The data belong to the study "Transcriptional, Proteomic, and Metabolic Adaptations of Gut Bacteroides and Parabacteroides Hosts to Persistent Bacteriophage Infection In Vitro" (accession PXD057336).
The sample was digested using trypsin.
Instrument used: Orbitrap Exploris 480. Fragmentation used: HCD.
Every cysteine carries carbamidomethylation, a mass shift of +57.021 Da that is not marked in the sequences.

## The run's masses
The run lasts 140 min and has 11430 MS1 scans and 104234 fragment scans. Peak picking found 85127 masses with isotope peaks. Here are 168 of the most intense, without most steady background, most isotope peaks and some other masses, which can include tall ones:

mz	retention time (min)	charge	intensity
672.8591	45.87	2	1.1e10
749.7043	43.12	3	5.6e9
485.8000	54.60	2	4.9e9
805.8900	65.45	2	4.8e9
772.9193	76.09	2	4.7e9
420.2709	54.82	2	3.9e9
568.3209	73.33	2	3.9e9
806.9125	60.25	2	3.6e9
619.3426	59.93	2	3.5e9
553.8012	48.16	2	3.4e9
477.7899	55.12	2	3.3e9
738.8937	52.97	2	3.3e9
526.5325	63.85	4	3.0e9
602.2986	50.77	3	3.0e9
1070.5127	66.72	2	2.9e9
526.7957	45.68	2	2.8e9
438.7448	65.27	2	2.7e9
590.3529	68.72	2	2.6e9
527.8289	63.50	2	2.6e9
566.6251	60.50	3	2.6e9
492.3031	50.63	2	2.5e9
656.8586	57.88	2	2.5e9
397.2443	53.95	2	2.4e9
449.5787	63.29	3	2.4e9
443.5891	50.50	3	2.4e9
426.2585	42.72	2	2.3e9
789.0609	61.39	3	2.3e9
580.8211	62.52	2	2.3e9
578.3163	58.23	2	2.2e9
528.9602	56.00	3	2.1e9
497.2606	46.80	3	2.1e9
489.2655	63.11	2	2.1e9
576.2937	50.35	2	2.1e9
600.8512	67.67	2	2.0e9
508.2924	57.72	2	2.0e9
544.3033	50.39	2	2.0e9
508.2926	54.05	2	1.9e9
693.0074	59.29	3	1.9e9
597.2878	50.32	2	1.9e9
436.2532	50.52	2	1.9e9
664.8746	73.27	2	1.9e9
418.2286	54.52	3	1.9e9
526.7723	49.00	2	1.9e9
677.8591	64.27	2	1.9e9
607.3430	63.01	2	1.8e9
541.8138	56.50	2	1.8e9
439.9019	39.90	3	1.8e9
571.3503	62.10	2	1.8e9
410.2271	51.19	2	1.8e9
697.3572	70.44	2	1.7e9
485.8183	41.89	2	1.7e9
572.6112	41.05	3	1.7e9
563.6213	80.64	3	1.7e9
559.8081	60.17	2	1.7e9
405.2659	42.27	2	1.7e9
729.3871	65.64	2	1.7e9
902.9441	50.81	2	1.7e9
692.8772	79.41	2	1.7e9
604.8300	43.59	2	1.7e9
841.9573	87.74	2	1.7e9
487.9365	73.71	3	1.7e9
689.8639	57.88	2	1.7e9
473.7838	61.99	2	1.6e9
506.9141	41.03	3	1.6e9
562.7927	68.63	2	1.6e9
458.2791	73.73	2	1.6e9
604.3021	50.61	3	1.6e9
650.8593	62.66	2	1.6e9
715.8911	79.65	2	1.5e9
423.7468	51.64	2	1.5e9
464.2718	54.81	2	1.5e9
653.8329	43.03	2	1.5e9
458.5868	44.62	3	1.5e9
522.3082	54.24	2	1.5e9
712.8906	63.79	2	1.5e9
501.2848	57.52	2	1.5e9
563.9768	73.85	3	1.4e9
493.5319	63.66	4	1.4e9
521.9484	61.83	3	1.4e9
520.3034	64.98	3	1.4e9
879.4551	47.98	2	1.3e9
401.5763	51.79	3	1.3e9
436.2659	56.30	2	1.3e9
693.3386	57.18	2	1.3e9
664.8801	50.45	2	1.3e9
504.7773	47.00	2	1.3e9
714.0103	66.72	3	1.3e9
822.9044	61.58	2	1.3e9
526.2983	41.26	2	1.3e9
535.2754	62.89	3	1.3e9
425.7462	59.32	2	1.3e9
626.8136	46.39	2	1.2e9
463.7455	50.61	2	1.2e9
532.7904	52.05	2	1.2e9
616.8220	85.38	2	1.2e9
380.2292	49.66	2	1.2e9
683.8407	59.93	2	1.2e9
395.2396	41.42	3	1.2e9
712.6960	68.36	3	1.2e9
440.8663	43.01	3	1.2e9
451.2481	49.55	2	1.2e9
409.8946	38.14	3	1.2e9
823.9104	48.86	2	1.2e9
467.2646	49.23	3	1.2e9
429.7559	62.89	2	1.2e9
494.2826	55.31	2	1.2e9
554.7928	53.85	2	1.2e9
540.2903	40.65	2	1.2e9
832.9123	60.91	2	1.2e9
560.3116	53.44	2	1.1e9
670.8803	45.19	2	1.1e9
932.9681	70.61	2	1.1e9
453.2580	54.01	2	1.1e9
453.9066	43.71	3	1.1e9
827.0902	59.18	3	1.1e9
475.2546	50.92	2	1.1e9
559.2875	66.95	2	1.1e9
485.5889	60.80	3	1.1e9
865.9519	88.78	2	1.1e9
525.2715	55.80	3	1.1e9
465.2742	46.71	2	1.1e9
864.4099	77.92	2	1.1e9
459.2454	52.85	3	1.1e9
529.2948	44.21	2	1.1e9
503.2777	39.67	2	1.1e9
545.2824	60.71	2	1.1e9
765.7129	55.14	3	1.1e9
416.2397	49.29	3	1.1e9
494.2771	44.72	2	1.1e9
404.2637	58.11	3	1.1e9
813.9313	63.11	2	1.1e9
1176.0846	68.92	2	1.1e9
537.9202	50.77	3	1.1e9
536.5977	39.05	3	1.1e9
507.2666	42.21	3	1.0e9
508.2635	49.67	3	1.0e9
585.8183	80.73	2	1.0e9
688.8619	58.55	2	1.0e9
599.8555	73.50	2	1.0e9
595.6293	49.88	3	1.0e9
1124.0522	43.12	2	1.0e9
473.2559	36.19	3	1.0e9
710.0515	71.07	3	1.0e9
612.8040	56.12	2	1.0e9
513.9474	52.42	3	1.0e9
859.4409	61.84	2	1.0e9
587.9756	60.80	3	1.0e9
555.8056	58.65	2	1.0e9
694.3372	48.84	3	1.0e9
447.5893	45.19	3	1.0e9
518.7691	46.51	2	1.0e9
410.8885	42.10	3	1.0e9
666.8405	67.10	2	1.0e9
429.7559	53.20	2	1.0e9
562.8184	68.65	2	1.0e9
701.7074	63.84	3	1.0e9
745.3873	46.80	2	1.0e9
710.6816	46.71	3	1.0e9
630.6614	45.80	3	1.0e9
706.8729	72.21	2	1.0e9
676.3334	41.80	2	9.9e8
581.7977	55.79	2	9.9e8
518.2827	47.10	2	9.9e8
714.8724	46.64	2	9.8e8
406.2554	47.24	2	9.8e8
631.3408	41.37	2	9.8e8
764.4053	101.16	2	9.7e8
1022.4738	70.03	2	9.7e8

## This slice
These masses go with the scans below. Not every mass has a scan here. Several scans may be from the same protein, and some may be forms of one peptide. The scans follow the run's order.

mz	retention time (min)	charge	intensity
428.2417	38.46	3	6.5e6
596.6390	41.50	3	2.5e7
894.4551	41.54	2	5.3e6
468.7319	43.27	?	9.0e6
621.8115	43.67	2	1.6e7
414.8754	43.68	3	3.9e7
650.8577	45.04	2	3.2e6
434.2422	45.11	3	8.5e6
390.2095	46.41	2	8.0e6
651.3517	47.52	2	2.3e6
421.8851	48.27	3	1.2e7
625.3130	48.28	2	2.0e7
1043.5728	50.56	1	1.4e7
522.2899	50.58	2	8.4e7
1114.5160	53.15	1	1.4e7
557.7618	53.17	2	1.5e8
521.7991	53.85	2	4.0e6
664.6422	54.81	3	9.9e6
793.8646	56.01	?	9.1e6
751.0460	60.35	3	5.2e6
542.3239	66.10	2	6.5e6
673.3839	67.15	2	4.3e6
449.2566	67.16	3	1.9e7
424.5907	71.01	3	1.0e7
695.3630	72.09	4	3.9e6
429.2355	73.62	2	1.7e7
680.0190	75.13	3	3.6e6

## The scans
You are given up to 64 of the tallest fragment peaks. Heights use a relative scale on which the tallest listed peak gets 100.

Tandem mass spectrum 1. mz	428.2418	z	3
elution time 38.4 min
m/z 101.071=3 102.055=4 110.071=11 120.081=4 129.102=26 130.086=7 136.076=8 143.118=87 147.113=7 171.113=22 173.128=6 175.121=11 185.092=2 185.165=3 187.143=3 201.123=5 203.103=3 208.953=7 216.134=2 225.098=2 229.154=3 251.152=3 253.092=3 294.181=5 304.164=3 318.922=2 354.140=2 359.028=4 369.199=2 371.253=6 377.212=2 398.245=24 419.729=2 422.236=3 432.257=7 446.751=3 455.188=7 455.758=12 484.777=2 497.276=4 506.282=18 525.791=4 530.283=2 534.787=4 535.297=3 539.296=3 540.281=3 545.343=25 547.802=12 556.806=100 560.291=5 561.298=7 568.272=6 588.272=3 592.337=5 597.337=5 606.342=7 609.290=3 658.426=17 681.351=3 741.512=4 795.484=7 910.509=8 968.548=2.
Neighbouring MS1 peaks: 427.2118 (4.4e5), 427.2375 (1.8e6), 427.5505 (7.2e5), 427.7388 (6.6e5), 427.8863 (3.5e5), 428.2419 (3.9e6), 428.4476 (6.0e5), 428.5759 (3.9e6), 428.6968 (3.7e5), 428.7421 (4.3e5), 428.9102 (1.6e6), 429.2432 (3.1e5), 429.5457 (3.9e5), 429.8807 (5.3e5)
Best match: AVTTDHILKER (0.99)
Source protein: Replication-associated recombination protein A (DWX27_20915, A0A415AQY9, Bacteroides intestinalis)
Assignments: imm. E at 102.055, imm. H at 110.071, a2 at 143.118, b2 at 171.113, internal VT-CO at 173.128, y1 at 175.121, internal TT-H2O at 185.092, internal VT at 201.123, internal TT at 203.103, internal DH-CO at 225.098, internal HI at 251.152, internal DH at 253.092, y2 at 304.164, internal TDH at 354.140, y6^2 at 398.245, parent-H2O^3 at 422.236, y3 at 432.257, y7-H2O^2 at 446.751, internal TTDH at 455.188, y7^2 at 455.758, y8-H2O^2 at 497.276, y8^2 at 506.282, y4 at 545.343, y9-H2O^2 at 547.802, y9^2 at 556.806, y10-H2O^2 at 597.337, y10^2 at 606.342, y5 at 658.426, y6 at 795.484, y7 at 910.509

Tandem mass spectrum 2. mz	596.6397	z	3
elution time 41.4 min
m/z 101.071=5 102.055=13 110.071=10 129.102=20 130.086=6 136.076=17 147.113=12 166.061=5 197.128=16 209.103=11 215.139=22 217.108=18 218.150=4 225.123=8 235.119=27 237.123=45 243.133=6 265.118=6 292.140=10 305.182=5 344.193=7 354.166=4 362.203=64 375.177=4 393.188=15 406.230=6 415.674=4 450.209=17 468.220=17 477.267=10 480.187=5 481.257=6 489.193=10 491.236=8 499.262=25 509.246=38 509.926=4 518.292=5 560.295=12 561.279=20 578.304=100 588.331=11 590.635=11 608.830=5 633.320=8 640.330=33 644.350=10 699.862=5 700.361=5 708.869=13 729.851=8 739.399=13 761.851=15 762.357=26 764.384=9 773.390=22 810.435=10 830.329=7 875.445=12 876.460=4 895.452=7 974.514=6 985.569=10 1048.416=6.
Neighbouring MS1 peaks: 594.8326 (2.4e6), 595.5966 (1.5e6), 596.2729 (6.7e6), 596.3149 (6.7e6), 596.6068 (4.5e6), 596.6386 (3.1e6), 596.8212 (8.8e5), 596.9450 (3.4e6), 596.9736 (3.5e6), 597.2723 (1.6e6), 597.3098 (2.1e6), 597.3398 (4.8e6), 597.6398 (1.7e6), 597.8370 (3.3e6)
Best match: ELEEANKVIEDQKDK (0.99)
Source protein: Protein GrpE (grpE, A0A415ANI8, Bacteroides intestinalis)
Assignments: imm. Q at 101.071, a1 at 102.055, y1-H2O at 129.102, y1-NH3 at 130.086, y1 at 147.113, a2 at 215.139, b2-H2O at 225.123, b2 at 243.133, b3-H2O at 354.166, y4 at 518.292, parent-H2O^3 at 590.635, y10^2 at 608.830, y5 at 633.320, y11^2 at 644.350, y12-H2O^2 at 699.862, y12-NH3^2 at 700.361, y12^2 at 708.869, y6 at 762.357, y13-H2O^2 at 764.384, y13^2 at 773.390, y7 at 875.445, b8-H2O at 895.452, y8 at 974.514
Apparently also in the isolation window: TYGGHGEQM(ox)AVYASTAK (3+), giving y2 at 218.150, b2 at 265.118, y4 at 406.230, y5 at 477.267, y6 at 640.330, y7 at 739.399, y8 at 810.435, b10 at 1048.416

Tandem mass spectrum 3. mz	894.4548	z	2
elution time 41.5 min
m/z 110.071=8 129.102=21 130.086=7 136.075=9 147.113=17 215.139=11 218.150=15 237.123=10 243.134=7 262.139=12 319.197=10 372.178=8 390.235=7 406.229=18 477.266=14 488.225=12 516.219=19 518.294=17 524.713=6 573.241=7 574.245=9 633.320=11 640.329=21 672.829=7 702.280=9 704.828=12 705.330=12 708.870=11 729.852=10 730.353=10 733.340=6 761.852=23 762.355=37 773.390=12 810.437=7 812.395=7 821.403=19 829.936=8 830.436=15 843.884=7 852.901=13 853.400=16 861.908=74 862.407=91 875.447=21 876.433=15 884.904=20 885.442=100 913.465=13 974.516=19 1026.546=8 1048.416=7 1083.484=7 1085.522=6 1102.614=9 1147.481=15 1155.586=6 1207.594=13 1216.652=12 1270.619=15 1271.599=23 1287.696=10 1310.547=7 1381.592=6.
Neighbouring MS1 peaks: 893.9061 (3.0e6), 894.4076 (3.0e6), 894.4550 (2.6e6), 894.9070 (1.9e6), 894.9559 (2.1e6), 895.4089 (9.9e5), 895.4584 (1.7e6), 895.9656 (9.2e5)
Same neutral mass as scan 2, in a different charge state and at about the same time. Recurring here: that scan's y1, y4, y5, y6, y7, y8, y12^2 and y13^2.
Best match: ELEEANKVIEDQKDK (0.99)
Source protein: Protein GrpE (grpE, A0A415ANI8, Bacteroides intestinalis)
Assignments: y1-H2O at 129.102, y1-NH3 at 130.086, y1 at 147.113, a2 at 215.139, b2 at 243.134, y2 at 262.139, b3 at 372.178, y3 at 390.235, y4 at 518.294, y5 at 633.320, y12^2 at 708.870, y6 at 762.355, y13^2 at 773.390, b14-H2O^2 at 812.395, b14^2 at 821.403, y14^2 at 829.936, y14^2+i at 830.436, y7 at 875.447, parent-H2O^2 at 885.442, b8 at 913.465, y8 at 974.516, b9 at 1026.546, y9 at 1102.614, b10 at 1155.586, y10 at 1216.652, b11 at 1270.619, y11 at 1287.696
Apparently also in the isolation window: TYGGHGEQM(ox)AVYASTAK (2+), giving y2 at 218.150, y3 at 319.197, y4 at 406.229, y5 at 477.266, b5 at 516.219, b6 at 573.241, y6 at 640.329, b7 at 702.280, y8 at 810.437, b10 at 1048.416, b11 at 1147.481, y12 at 1271.599, b12 at 1310.547, b13 at 1381.592

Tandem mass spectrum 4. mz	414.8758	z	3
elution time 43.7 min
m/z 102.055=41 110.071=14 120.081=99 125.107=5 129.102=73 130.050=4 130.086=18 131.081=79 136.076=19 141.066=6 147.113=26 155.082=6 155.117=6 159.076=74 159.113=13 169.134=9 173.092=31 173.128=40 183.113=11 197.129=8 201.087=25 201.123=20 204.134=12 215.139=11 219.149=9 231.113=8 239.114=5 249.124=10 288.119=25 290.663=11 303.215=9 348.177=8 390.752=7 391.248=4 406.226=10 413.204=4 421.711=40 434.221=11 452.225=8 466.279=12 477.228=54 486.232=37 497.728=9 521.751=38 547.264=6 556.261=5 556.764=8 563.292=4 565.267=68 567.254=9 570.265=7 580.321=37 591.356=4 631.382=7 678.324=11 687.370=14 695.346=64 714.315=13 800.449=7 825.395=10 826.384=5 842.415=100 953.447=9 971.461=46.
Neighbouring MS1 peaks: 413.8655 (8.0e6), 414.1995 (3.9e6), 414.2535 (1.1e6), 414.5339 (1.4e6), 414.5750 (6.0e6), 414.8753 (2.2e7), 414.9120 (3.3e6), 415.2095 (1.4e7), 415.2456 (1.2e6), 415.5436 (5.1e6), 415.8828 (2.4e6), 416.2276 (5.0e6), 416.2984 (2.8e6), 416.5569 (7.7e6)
Best match: LSAEFDNYRK (0.99)
Source protein: Protein GrpE (grpE, A0A415ANI8, Bacteroides intestinalis)
Assignments: imm. E at 102.055, imm. F at 120.081, y1-H2O at 129.102, y1-NH3 at 130.086, internal SA-CO at 131.081, imm. Y at 136.076, internal SA-H2O at 141.066, y1 at 147.113, internal SA at 159.076, internal AE-CO at 173.092, a2 at 173.128, b2-H2O at 183.113, internal AE at 201.087, b2 at 201.123, internal SAE at 288.119, y4^2 at 290.663, y2 at 303.215, y5^2 at 348.177, y6^2 at 421.711, y3 at 466.279, y7-H2O^2 at 477.228, y7^2 at 486.232, y8^2 at 521.751, y9-H2O^2 at 556.261, y4-NH3 at 563.292, y9^2 at 565.267, y4 at 580.321, y5-NH3 at 678.324, y5 at 695.346, y6-NH3 at 825.395, y6 at 842.415, y7-H2O at 953.447, y7 at 971.461

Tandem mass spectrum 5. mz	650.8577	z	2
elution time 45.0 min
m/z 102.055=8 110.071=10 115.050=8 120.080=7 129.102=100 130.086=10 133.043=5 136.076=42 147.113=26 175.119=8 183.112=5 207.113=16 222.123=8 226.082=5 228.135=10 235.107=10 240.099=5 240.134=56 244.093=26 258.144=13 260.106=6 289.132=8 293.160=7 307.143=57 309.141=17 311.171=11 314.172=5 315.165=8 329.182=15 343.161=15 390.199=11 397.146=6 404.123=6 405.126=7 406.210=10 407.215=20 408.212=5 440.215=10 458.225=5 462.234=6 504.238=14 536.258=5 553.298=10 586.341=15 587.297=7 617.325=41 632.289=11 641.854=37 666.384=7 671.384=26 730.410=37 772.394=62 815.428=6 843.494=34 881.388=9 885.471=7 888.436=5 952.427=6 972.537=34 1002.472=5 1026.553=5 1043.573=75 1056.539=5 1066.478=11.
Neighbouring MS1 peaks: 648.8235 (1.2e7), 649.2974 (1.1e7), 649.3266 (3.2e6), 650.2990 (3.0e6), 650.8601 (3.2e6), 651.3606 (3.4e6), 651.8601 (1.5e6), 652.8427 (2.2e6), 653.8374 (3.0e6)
Best match: EKAELILNGGEK (0.99)
Source protein: Protein GrpE (grpE, A0A415ANI8, Bacteroides intestinalis)
Assignments: a1 at 102.055, internal GG at 115.050, y1-H2O at 129.102, y1-NH3 at 130.086, y1 at 147.113, internal GGE-H2O at 226.082, internal LN at 228.135, b2-H2O at 240.134, internal GGE at 244.093, b2 at 258.144, b3-H2O at 311.171, internal AEL at 314.172, y3-H2O at 315.165, b3 at 329.182, y4 at 390.199, b4-H2O at 440.215, b4 at 458.225, y5 at 504.238, b5-H2O at 553.298, y11^2 at 586.341, y6 at 617.325, parent-H2O^2 at 641.854, b6-H2O at 666.384, y7 at 730.410, y8 at 843.494, y9 at 972.537, y10-NH3 at 1026.553, y10 at 1043.573

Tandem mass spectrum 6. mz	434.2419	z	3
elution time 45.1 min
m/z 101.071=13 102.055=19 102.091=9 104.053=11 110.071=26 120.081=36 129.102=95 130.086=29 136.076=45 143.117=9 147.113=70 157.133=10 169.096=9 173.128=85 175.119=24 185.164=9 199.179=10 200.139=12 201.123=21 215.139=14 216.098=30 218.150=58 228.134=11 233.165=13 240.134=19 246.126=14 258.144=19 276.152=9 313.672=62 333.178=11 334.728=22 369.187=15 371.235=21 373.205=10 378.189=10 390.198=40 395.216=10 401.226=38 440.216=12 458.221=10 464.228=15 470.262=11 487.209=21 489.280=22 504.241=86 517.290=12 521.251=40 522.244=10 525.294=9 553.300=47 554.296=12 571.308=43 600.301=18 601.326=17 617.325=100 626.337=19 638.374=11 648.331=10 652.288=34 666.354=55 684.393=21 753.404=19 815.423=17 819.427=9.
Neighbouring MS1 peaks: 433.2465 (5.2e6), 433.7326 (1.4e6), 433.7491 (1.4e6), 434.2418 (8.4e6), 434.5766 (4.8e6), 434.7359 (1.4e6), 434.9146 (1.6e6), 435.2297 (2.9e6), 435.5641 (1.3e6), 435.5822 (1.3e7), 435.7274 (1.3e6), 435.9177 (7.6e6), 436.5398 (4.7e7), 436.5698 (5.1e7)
Same neutral mass as scan 5, at another charge and at about the same time. Recurring here: that scan's b2, b4, y1, y4, y5 and y6.
Best match: EKAELILNGGEK (0.99)
Source protein: Protein GrpE (grpE, A0A415ANI8, Bacteroides intestinalis)
Assignments: a1 at 102.055, y1-H2O at 129.102, y1-NH3 at 130.086, y1 at 147.113, b2-H2O at 240.134, b2 at 258.144, y2 at 276.152, y3 at 333.178, y4 at 390.198, b4-H2O at 440.216, b4 at 458.221, y5-NH3 at 487.209, y5 at 504.241, b5-H2O at 553.300, b5 at 571.308, y6-NH3 at 600.301, y6 at 617.325, b6 at 684.393

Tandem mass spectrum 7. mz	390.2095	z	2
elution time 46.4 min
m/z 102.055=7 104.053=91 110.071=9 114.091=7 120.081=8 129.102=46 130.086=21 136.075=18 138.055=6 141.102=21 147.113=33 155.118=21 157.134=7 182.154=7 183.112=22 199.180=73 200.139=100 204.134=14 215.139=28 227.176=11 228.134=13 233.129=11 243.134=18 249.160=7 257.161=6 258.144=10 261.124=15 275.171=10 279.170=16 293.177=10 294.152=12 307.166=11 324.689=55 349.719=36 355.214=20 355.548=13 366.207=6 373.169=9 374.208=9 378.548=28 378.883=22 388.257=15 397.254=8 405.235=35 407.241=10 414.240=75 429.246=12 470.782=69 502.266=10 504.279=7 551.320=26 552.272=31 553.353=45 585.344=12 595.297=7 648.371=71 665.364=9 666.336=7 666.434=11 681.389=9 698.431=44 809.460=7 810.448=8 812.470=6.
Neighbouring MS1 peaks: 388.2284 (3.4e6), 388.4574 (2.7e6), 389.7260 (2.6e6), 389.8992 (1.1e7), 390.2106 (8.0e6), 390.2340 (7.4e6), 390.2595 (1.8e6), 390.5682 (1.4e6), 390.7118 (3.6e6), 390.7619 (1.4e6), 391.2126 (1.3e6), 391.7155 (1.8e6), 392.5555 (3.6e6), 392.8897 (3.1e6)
Best match: IM(ox)MGALK (0.55); IMM(ox)GALK (0.05); another sequence or form (0.40)
Same sequence; the site is what is uncertain.
Source protein: ABC-F family ATP-binding cassette domain-containing protein (E5342_09075, A0A4S2ET71, Parabacteroides distasonis), if the peptide is right
Assignments for the first candidate: imm. M at 104.053, y1-H2O at 129.102, y1-NH3 at 130.086, y1 at 147.113, a2 at 233.129, b2 at 261.124, y4 at 388.257, y5-NH3 at 502.266, y6 at 666.336

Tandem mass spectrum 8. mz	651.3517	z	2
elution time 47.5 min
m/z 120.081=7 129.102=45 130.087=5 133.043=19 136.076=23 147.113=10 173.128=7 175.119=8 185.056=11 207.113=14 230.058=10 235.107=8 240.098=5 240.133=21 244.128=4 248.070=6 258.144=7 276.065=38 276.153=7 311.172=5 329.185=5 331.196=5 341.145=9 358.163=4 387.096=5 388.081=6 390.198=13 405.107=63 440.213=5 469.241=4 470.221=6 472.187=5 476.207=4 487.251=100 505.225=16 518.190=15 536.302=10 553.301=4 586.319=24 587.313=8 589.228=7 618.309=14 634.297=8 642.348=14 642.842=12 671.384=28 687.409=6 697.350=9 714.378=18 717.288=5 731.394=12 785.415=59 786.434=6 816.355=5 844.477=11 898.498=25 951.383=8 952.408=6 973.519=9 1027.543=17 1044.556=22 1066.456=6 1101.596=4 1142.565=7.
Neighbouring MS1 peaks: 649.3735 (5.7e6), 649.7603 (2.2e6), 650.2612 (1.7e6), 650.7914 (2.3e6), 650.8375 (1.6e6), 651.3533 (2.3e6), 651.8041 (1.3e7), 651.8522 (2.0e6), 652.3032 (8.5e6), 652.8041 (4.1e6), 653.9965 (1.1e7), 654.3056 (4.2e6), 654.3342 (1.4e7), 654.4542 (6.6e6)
Compared with scan 6, the neutral mass is about 0.98 Da heavier. Shared peaks include scan 6's b2, y1, y2 and y4. Shifted by that mass: that scan's y5 to 505.225, y6 to 618.309.
Best match: EKAELILN(deam)GGEK (0.99)
Source protein: Protein GrpE (grpE, A0A415ANI8, Bacteroides intestinalis)
Assignments: y1-H2O at 129.102, y1-NH3 at 130.087, y1 at 147.113, b2-H2O at 240.133, b2 at 258.144, y2 at 276.153, b3-H2O at 311.172, b3 at 329.185, y4 at 390.198, b4-H2O at 440.213, y5 at 505.225, b5-H2O at 553.301, y6 at 618.309, parent-H2O^2 at 642.348, parent-NH3^2 at 642.842, y7 at 731.394, y8 at 844.477, y9 at 973.519, y10 at 1044.556

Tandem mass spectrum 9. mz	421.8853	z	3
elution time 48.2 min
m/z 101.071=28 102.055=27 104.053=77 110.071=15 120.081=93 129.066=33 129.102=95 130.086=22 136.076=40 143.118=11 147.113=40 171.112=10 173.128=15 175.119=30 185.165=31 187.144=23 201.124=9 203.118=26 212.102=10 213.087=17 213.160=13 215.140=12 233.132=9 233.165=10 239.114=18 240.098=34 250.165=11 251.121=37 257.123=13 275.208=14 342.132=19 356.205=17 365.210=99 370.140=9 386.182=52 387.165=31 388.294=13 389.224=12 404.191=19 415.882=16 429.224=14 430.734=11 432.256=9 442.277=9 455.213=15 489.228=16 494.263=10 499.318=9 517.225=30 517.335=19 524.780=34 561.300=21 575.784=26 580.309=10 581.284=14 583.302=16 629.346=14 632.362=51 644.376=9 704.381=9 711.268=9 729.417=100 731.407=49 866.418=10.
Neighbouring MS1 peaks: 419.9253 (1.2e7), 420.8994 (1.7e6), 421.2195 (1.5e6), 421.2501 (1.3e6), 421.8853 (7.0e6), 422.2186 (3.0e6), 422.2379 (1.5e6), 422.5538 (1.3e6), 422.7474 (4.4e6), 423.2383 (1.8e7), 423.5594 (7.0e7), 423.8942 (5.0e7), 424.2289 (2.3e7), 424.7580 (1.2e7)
Best match: QQFMPDELKK (0.99)
Source protein: Replication-associated recombination protein A (DWX27_20915, A0A415AQY9, Bacteroides intestinalis)
Assignments: a1 at 101.071, imm. E at 102.055, imm. M at 104.053, imm. F at 120.081, y1-H2O at 129.102, y1-NH3 at 130.086, y1 at 147.113, internal PD at 213.087, b2-H2O at 239.114, b2-NH3 at 240.098, y4-H2O^2 at 250.165, b2 at 257.123, y2 at 275.208, internal PDE at 342.132, y6-H2O^2 at 356.205, y6^2 at 365.210, b3-H2O at 386.182, b3-NH3 at 387.165, y3 at 388.294, b3 at 404.191, parent-H2O^3 at 415.882, y7^2 at 430.734, internal PDEL at 455.213, y4-H2O at 499.318, b4-H2O at 517.225, y4 at 517.335, y5 at 632.362, y6 at 729.417

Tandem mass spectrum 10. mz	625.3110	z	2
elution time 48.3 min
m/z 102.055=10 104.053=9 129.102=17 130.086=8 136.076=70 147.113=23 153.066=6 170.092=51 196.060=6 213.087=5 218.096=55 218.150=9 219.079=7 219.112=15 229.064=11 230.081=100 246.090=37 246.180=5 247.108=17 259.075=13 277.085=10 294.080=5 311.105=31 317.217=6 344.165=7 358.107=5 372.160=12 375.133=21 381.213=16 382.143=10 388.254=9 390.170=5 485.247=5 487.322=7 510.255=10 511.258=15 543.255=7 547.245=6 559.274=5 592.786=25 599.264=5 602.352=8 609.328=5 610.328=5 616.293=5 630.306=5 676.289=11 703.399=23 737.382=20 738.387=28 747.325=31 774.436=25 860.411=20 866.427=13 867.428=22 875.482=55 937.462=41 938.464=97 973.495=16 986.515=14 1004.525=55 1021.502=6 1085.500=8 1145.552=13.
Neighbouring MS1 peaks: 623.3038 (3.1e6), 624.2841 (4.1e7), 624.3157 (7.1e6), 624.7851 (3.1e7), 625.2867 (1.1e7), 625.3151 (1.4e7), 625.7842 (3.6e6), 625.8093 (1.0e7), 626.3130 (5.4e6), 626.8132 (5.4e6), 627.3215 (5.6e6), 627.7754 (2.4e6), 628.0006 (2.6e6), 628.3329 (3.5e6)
Best match: NMETATDVAAVK (0.99)
Source protein: Protein GrpE (grpE, A0A415ANI8, Bacteroides intestinalis)
Assignments: imm. E at 102.055, imm. M at 104.053, y1-H2O at 129.102, y1-NH3 at 130.086, y1 at 147.113, a2 at 218.096, b2-NH3 at 229.064, b2 at 246.090, y2 at 246.180, y3 at 317.217, b3-NH3 at 358.107, b3 at 375.133, y4 at 388.254, y5 at 487.322, y11-H2O^2 at 559.274, y6 at 602.352, y7 at 703.399, y8 at 774.436, y9 at 875.482, y10-H2O at 986.515, y10 at 1004.525, b11-H2O at 1085.500
Apparently also in the isolation window: YM(ox)AEGAVEYAK (2+), giving y2 at 218.150, b2 at 311.105, y3 at 381.213, b3 at 382.143, y4 at 510.255, y5 at 609.328, y7 at 737.382, y8 at 866.427, y9 at 937.462

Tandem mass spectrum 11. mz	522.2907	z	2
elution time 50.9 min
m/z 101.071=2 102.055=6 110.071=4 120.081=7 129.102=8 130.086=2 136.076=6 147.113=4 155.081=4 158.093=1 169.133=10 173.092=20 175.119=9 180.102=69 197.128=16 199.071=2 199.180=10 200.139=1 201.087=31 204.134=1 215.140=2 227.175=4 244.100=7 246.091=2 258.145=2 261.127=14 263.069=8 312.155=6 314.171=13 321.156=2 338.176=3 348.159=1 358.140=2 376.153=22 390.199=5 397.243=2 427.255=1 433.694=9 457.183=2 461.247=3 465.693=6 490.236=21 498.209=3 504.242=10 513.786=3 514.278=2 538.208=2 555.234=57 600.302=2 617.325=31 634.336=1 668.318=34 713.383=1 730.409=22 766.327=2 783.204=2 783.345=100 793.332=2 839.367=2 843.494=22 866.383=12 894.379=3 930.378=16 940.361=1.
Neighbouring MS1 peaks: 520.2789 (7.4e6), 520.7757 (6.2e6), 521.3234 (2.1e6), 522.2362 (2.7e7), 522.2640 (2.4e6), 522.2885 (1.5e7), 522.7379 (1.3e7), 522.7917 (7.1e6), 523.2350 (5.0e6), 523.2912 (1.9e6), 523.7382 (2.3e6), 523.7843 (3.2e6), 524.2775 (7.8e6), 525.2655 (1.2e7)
Against scan 5, this peptide measures about 257.13 Da lighter. Recurring here: that scan's y1, y4, y5, y6, y7 and y8. Moved by the same mass: that scan's b4 to 201.087 (b2 here).
Best match: AELILNGGEK (0.99)
Source protein: Protein GrpE (grpE, A0A415ANI8, Bacteroides intestinalis)
Assignments: imm. E at 102.055, y1-H2O at 129.102, y1-NH3 at 130.086, y1 at 147.113, a2 at 173.092, b2 at 201.087, y2-H2O at 258.145, b3 at 314.171, y4 at 390.199, b4 at 427.255, y5 at 504.242, y6-NH3 at 600.302, y6 at 617.325, y7-NH3 at 713.383, y7 at 730.409, y8 at 843.494
Apparently also in the isolation window: LM(ox)DIGCYR (2+), giving y1 at 175.119, b2 at 261.127, b3 at 376.153, y4 at 555.234, y5 at 668.318, y6 at 783.345, y7 at 930.378

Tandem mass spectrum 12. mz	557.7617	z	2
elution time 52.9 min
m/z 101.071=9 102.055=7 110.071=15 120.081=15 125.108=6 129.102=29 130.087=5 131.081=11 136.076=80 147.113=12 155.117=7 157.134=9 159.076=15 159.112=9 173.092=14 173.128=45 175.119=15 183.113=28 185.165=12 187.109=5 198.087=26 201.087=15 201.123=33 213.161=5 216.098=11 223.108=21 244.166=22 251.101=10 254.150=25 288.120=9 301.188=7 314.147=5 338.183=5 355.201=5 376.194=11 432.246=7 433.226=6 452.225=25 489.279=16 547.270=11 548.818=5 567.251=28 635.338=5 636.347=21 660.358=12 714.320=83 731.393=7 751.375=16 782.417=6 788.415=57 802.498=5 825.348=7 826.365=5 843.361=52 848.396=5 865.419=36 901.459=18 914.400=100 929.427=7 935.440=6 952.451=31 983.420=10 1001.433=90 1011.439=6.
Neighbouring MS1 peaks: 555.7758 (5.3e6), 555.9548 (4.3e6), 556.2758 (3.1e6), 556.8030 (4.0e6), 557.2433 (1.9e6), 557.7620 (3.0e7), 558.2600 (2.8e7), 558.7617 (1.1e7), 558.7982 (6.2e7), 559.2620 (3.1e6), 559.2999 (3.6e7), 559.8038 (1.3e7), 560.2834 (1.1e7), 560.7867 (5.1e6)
Relative to scan 4, the neutral mass is about 128.10 Da lighter. Shared peaks include that scan's b2. Moved by the same mass: that scan's y2 to 175.119 (y1 here), y3 to 338.183 (y2 here), y4 to 452.225 (y3 here), y5 to 567.251 (y4 here), y6 to 714.320 (y5 here).
Best match: LSAEFDNYR (0.99)
Source protein: Protein GrpE (grpE, A0A415ANI8, Bacteroides intestinalis)
Assignments: imm. E at 102.055, imm. F at 120.081, internal SA-CO at 131.081, imm. Y at 136.076, internal SA at 159.076, internal AE-CO at 173.092, a2 at 173.128, y1 at 175.119, b2-H2O at 183.113, internal AE at 201.087, b2 at 201.123, a3 at 244.166, b3-H2O at 254.150, internal SAE at 288.120, y2 at 338.183, y3 at 452.225, y4 at 567.251, y5 at 714.320, y6-H2O at 825.348, y6 at 843.361, y7 at 914.400, y8-H2O at 983.420, y8 at 1001.433
Apparently also in the isolation window: YSNDFLNSR (2+), giving b2 at 251.101, y3 at 376.194, y4 at 489.279, y5 at 636.347, y6 at 751.375, y7 at 865.419, y8 at 952.451

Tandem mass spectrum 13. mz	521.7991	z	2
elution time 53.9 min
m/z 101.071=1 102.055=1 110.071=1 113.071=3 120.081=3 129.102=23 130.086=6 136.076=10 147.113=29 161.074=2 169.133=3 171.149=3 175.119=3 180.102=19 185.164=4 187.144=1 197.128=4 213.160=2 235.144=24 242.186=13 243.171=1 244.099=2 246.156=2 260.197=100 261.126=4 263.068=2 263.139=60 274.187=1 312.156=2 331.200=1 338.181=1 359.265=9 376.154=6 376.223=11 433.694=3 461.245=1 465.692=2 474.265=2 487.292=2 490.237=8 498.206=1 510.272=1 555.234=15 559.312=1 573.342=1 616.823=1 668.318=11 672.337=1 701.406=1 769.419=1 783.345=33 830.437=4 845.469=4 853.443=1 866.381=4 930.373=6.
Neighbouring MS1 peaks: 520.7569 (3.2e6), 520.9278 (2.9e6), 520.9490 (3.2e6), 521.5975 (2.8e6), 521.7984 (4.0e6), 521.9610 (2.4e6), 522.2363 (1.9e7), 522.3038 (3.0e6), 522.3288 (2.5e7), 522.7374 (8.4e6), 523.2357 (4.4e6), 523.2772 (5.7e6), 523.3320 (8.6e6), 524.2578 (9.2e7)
Best match: LVEQVIDAR (0.90)
Source protein: DUF3352 domain-containing protein (DWW10_16930, A0A412Y038, Bacteroides intestinalis)
Assignments: imm. Q at 101.071, imm. E at 102.055, y1 at 175.119, a2 at 185.164, b2 at 213.160, y2 at 246.156, y4 at 474.265, y5 at 573.342, y6 at 701.406, y7 at 830.437
Apparently also in the isolation window: LM(ox)DIGCYR (2+), giving b2 at 261.126, y2 at 338.181, b3 at 376.154, y4 at 555.234, y5 at 668.318, y6 at 783.345

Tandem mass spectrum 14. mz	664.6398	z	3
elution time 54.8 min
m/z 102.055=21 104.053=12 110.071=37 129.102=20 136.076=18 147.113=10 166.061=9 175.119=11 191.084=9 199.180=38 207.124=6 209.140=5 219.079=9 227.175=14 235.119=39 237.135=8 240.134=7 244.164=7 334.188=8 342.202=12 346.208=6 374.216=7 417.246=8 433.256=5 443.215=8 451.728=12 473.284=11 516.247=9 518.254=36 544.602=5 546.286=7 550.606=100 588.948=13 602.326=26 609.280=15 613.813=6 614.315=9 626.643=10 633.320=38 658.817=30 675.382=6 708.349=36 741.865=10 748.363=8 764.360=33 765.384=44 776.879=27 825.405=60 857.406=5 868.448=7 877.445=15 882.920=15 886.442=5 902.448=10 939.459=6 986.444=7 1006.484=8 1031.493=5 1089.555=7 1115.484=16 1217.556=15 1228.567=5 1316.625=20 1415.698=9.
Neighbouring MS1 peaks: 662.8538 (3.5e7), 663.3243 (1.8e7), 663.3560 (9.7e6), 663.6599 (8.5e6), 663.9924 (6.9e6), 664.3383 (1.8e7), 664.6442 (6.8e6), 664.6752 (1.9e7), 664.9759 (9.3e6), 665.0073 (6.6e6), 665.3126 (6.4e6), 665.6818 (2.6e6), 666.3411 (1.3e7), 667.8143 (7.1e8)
Best match: EKENINEEELMSEAAQK (0.90)
Source protein: Protein GrpE (grpE, A0A415ANI8, Bacteroides intestinalis)
Assignments: a1 at 102.055, imm. M at 104.053, y1-H2O at 129.102, y1 at 147.113, b2-H2O at 240.134, y3 at 346.208, y4 at 417.246, y5 at 546.286, b5 at 614.315, y6 at 633.320, y7 at 764.360, b7 at 857.406, y8 at 877.445, b8 at 986.444, y9 at 1006.484, b9 at 1115.484, b10 at 1228.567
Apparently also in the isolation window: ILDPHVVGEEHYEVAQR (3+), giving y1 at 175.119, b2 at 227.175, b3 at 342.202, y3 at 374.216, y4 at 473.284, y5 at 602.326, b6 at 675.382, y6 at 765.384, y7 at 902.448, y8 at 1031.493, b10 at 1089.555, y10 at 1217.556, y11 at 1316.625, y12 at 1415.698

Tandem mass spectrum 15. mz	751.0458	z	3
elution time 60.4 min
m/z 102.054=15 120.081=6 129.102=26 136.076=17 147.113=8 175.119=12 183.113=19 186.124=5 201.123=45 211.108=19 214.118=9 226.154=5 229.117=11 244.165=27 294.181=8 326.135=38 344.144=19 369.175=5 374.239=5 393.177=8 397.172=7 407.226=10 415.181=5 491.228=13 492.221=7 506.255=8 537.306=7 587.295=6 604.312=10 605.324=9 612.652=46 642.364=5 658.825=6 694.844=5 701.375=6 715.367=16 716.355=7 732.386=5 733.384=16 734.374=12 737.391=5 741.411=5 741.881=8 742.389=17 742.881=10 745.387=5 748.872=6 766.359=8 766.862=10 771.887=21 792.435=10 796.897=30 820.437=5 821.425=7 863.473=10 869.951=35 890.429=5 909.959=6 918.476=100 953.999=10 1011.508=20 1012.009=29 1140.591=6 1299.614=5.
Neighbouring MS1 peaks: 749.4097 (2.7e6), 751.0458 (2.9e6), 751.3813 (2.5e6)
Best match: EVDAPPVPQERPDYHLYPK as its M+1 isotope (0.99)
Source protein: DUF3352 domain-containing protein (DWW10_16930, A0A412Y038, Bacteroides intestinalis)
Assignments: a1 at 102.054, y1-H2O at 129.102, imm. Y at 136.076, y1 at 147.113, a2 at 201.123, b2-H2O at 211.108, y2-H2O at 226.154, b2 at 229.117, y2 at 244.165, internal PPV at 294.181, b3-H2O at 326.135, b3 at 344.144, b4-H2O at 397.172, y3 at 407.226, b4 at 415.181, y12^2 at 771.887, y6 at 820.437, y13^2 at 821.425, y14^2 at 869.951, y15-NH3^2 at 909.959, y15^2 at 918.476, y16^2 at 953.999, y17^2 at 1011.508, y17^2+i at 1012.009

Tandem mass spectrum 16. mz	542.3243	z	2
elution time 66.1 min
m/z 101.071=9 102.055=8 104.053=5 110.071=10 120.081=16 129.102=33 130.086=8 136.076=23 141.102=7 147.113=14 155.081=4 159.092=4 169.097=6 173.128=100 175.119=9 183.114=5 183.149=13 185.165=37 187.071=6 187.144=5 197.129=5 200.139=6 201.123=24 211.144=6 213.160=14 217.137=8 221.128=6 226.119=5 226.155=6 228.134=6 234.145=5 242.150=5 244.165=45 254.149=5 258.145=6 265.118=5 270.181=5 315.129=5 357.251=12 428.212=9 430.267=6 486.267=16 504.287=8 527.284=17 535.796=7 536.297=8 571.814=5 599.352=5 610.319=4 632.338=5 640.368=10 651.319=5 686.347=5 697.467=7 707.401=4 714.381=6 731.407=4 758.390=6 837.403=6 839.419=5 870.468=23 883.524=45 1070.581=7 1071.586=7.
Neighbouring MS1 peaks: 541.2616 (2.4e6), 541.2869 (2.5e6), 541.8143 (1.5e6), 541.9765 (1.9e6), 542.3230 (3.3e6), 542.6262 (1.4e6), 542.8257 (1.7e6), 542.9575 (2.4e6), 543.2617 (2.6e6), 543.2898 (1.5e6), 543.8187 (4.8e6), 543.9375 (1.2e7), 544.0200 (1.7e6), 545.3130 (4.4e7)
Best match: SLGEQLVIPK (0.99)
Source protein: Multidrug resistance protein MdtN (BILFYP9_04901, A0A6N2XIL5, Bacteroides intestinalis)
Assignments: imm. Q at 101.071, imm. E at 102.055, y1-H2O at 129.102, y1-NH3 at 130.086, y1 at 147.113, a2 at 173.128, b2-H2O at 183.114, b2 at 201.123, y2-H2O at 226.155, y2 at 244.165, b3 at 258.145, internal GEQ at 315.129, y3 at 357.251, internal LGEQ at 428.212, b6-H2O at 610.319, y6 at 697.467, y8 at 883.524

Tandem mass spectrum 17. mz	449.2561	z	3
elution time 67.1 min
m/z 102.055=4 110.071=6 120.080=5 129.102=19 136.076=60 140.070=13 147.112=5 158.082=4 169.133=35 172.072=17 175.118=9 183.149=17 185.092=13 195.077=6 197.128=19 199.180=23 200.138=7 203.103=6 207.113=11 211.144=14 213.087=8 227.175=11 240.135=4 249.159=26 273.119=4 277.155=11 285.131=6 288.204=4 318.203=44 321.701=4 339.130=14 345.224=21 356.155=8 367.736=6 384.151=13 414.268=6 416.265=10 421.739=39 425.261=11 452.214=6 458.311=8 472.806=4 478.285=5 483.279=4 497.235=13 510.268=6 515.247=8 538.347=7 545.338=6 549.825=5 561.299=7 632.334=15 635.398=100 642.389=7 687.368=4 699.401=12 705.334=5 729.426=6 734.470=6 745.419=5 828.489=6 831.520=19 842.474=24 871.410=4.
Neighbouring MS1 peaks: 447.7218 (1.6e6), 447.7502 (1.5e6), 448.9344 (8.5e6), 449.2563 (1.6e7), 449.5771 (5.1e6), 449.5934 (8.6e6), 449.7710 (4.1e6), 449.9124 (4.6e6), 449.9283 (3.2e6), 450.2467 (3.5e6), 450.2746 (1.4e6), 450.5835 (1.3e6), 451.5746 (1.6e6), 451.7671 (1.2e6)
Best match: ETGNLPVPLHLR (0.99)
Source protein: Replication-associated recombination protein A (DWX27_20915, A0A415AQY9, Bacteroides intestinalis)
Assignments: a1 at 102.055, imm. H at 110.071, y1 at 175.118, a2 at 203.103, b2-H2O at 213.087, internal TGN at 273.119, y2 at 288.204, y5^2 at 318.203, y6^2 at 367.736, b4-H2O at 384.151, y7^2 at 416.265, y3 at 425.261, y8^2 at 472.806, b5-H2O at 497.235, b5 at 515.247, y4 at 538.347, y10-NH3^2 at 549.825, y5 at 635.398, y6 at 734.470, y7 at 831.520
Apparently also in the isolation window: AYFHVSPSIGIR (3+), giving y3 at 345.224, y4 at 458.311, y5 at 545.338, y6 at 642.389, b6 at 705.334, y7 at 729.426, y8 at 828.489

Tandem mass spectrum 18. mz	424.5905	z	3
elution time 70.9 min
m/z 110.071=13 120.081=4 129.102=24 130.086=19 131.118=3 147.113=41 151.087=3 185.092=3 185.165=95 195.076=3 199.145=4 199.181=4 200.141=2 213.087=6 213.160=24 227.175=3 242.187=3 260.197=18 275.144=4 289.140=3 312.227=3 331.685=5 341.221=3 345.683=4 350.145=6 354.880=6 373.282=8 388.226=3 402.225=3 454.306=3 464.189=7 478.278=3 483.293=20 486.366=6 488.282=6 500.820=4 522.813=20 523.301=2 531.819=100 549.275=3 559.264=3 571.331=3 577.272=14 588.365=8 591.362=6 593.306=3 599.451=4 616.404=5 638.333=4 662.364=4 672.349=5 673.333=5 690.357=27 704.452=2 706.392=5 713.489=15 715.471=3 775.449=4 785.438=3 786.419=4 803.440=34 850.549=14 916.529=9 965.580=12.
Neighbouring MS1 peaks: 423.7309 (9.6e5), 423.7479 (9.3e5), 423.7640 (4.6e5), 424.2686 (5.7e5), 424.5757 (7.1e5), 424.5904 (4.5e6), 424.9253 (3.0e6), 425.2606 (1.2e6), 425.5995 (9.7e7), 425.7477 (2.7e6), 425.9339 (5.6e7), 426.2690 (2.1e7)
Best match: LQSDIVDLLKK (0.70); DSLLDKLNILK (0.10); another sequence or form (0.20)
Different peptides fit this precursor.
Source protein: histidine kinase (arcB_1, A0A6N2S307, Bacteroides intestinalis), if the peptide is right
Assignments for the first candidate: y1-H2O at 129.102, y1-NH3 at 130.086, y1 at 147.113, y10-NH3^2 at 571.331, y5 at 616.404, y6 at 715.471

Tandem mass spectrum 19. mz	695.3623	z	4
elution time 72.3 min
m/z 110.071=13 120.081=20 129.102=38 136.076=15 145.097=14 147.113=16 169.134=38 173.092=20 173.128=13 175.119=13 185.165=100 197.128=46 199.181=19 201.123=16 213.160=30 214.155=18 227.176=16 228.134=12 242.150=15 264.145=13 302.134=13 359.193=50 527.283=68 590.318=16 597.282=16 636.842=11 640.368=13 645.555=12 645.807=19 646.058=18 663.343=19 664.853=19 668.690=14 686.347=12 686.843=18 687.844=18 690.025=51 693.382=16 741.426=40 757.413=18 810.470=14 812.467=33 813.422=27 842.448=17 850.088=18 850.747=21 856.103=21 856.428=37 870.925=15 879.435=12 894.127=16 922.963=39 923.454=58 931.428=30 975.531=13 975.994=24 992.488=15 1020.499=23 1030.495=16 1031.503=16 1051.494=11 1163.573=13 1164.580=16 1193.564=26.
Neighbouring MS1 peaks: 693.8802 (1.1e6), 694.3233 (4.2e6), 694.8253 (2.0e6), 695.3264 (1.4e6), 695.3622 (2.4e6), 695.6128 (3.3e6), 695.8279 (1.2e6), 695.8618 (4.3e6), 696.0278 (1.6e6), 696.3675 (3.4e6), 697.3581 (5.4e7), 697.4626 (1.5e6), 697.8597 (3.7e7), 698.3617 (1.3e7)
Best match: VIETKEQPLDTDYHEAVAVIPAPDK (0.90)
Source protein: Protein GrpE (grpE, A0A415ANI8, Bacteroides intestinalis)
Assignments: imm. H at 110.071, y1-H2O at 129.102, imm. Y at 136.076, y1 at 147.113, a2 at 185.165, b2 at 213.160, internal AVA at 242.150, y5^2 at 264.145, y3 at 359.193, y5 at 527.283, y6 at 640.368, y8 at 810.470, y16^2 at 870.925, y18^2 at 975.994, b18^2 at 1020.499, y19-NH3^2 at 1031.503

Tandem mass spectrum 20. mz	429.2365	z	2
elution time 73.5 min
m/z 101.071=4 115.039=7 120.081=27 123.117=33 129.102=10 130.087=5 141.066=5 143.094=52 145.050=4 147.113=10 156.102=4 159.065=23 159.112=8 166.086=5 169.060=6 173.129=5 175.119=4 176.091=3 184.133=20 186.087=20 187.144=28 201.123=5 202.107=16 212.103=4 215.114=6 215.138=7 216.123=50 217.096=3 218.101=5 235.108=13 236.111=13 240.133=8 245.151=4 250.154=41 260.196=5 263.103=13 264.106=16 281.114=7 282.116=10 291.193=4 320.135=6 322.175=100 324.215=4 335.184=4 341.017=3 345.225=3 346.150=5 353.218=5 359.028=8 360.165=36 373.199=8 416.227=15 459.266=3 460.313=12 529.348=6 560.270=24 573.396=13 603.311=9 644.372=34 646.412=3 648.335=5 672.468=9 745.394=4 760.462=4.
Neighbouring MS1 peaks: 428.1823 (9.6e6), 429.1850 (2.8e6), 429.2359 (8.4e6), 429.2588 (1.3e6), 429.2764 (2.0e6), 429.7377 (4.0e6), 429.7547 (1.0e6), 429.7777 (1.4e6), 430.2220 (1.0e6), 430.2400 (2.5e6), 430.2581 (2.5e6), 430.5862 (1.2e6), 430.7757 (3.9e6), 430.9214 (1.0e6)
Best match: NAPDSLIK (0.60); another sequence or form (0.40)
Source protein: Mannosylglycerate hydrolase MGH1-like glycoside hydrolase domain-containing protein (HMPREF2531_01522, A0A139LMP1, Bacteroides intestinalis), if the peptide is right
Assignments: y1-H2O at 129.102, y1-NH3 at 130.087, y1 at 147.113, b2-NH3 at 169.060, b2 at 186.087, y2 at 260.196, y4 at 460.313

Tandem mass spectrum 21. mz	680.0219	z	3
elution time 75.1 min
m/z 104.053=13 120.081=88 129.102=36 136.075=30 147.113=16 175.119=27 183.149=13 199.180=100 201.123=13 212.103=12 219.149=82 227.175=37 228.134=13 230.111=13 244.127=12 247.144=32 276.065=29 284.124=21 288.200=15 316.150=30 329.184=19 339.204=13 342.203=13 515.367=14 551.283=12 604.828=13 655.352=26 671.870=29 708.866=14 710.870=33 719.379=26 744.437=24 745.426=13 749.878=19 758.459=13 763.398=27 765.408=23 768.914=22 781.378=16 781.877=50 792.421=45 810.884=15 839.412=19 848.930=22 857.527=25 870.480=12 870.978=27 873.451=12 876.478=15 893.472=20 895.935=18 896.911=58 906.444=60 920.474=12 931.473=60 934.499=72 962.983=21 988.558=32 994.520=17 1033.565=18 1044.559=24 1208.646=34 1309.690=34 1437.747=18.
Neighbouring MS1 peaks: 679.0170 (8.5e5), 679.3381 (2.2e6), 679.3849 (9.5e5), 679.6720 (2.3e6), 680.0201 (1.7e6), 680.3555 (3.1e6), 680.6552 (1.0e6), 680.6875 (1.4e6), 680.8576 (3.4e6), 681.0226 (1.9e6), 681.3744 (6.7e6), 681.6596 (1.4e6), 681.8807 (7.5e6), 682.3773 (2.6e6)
Best match: ILDCVQTGYMLNDKVIR (0.99)
Source protein: Protein GrpE (grpE, A0A415ANI8, Bacteroides intestinalis)
Assignments: imm. M at 104.053, imm. Y at 136.075, y1 at 175.119, a2 at 199.180, b2 at 227.175, y2 at 288.200, internal VQT at 329.184, b3 at 342.203, y4 at 515.367, y10^2 at 604.828, y11^2 at 655.352, y12-NH3^2 at 710.870, y12^2 at 719.379, y6 at 744.437, y13^2 at 768.914, y14^2 at 848.930, y7 at 857.527, y15^2 at 906.444, y16^2 at 962.983, y8 at 988.558, y10 at 1208.646, y11 at 1309.690, y12 at 1437.747

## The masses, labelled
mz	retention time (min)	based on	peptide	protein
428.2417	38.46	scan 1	AVTTDHILKER	Replication-associated recombination protein A (A0A415AQY9)
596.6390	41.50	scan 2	ELEEANKVIEDQKDK	grpE
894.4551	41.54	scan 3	ELEEANKVIEDQKDK	grpE
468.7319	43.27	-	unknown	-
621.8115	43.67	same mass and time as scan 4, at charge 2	LSAEFDNYRK	grpE
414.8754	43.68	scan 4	LSAEFDNYRK	grpE
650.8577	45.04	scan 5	EKAELILNGGEK	grpE
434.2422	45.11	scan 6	EKAELILNGGEK	grpE
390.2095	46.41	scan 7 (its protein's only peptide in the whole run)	IM(ox)MGALK (uncertain)	ABC-F family ATP-binding cassette domain-containing protein (A0A4S2ET71), if the peptide is right (rests on one peptide)
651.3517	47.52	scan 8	EKAELILN(deam)GGEK	grpE
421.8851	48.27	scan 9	QQFMPDELKK	Replication-associated recombination protein A (A0A415AQY9)
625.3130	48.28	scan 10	NMETATDVAAVK	grpE
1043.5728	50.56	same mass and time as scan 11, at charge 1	AELILNGGEK	grpE
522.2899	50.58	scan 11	AELILNGGEK	grpE
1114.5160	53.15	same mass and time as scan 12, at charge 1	LSAEFDNYR	grpE
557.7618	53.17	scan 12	LSAEFDNYR	grpE
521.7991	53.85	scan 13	LVEQVIDAR	DUF3352 domain-containing protein (A0A412Y038)
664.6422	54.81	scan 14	EKENINEEELMSEAAQK	grpE
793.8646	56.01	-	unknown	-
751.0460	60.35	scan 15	EVDAPPVPQERPDYHLYPK as its M+1 isotope	DUF3352 domain-containing protein (A0A412Y038)
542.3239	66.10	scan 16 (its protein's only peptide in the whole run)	SLGEQLVIPK	Multidrug resistance protein MdtN (A0A6N2XIL5) (rests on one peptide)
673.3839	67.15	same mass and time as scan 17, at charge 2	ETGNLPVPLHLR	Replication-associated recombination protein A (A0A415AQY9)
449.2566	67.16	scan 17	ETGNLPVPLHLR	Replication-associated recombination protein A (A0A415AQY9)
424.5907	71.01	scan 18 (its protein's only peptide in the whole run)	LQSDIVDLLKK (uncertain)	histidine kinase (A0A6N2S307), if the peptide is right (rests on one peptide)
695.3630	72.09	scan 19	VIETKEQPLDTDYHEAVAVIPAPDK	grpE
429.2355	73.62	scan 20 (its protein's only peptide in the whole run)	NAPDSLIK (uncertain)	Mannosylglycerate hydrolase MGH1-like glycoside hydrolase domain-containing protein (A0A139LMP1), if the peptide is right (rests on one peptide)
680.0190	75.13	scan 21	ILDCVQTGYMLNDKVIR	grpE

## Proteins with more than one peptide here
- Scans 1, 9 and 17: 3 peptides of Replication-associated recombination protein A (DWX27_20915, A0A415AQY9, Bacteroides intestinalis). These scans cover residues 166-176, 345-356 and 385-394 of its 424 residues.
- Scans 2, 3, 4, 5, 6, 8, 10, 11, 12, 14, 19 and 21: 9 peptides of Protein GrpE (grpE, A0A415ANI8, Bacteroides intestinalis). These scans cover residues 19-35, 63-77, 81-90, 95-106, 124-135, 156-180 and 186-202 of its 210 residues.
- Scans 13 and 15: 2 peptides of DUF3352 domain-containing protein (DWW10_16930, A0A412Y038, Bacteroides intestinalis). These scans cover residues 187-195 and 390-408 of its 543 residues.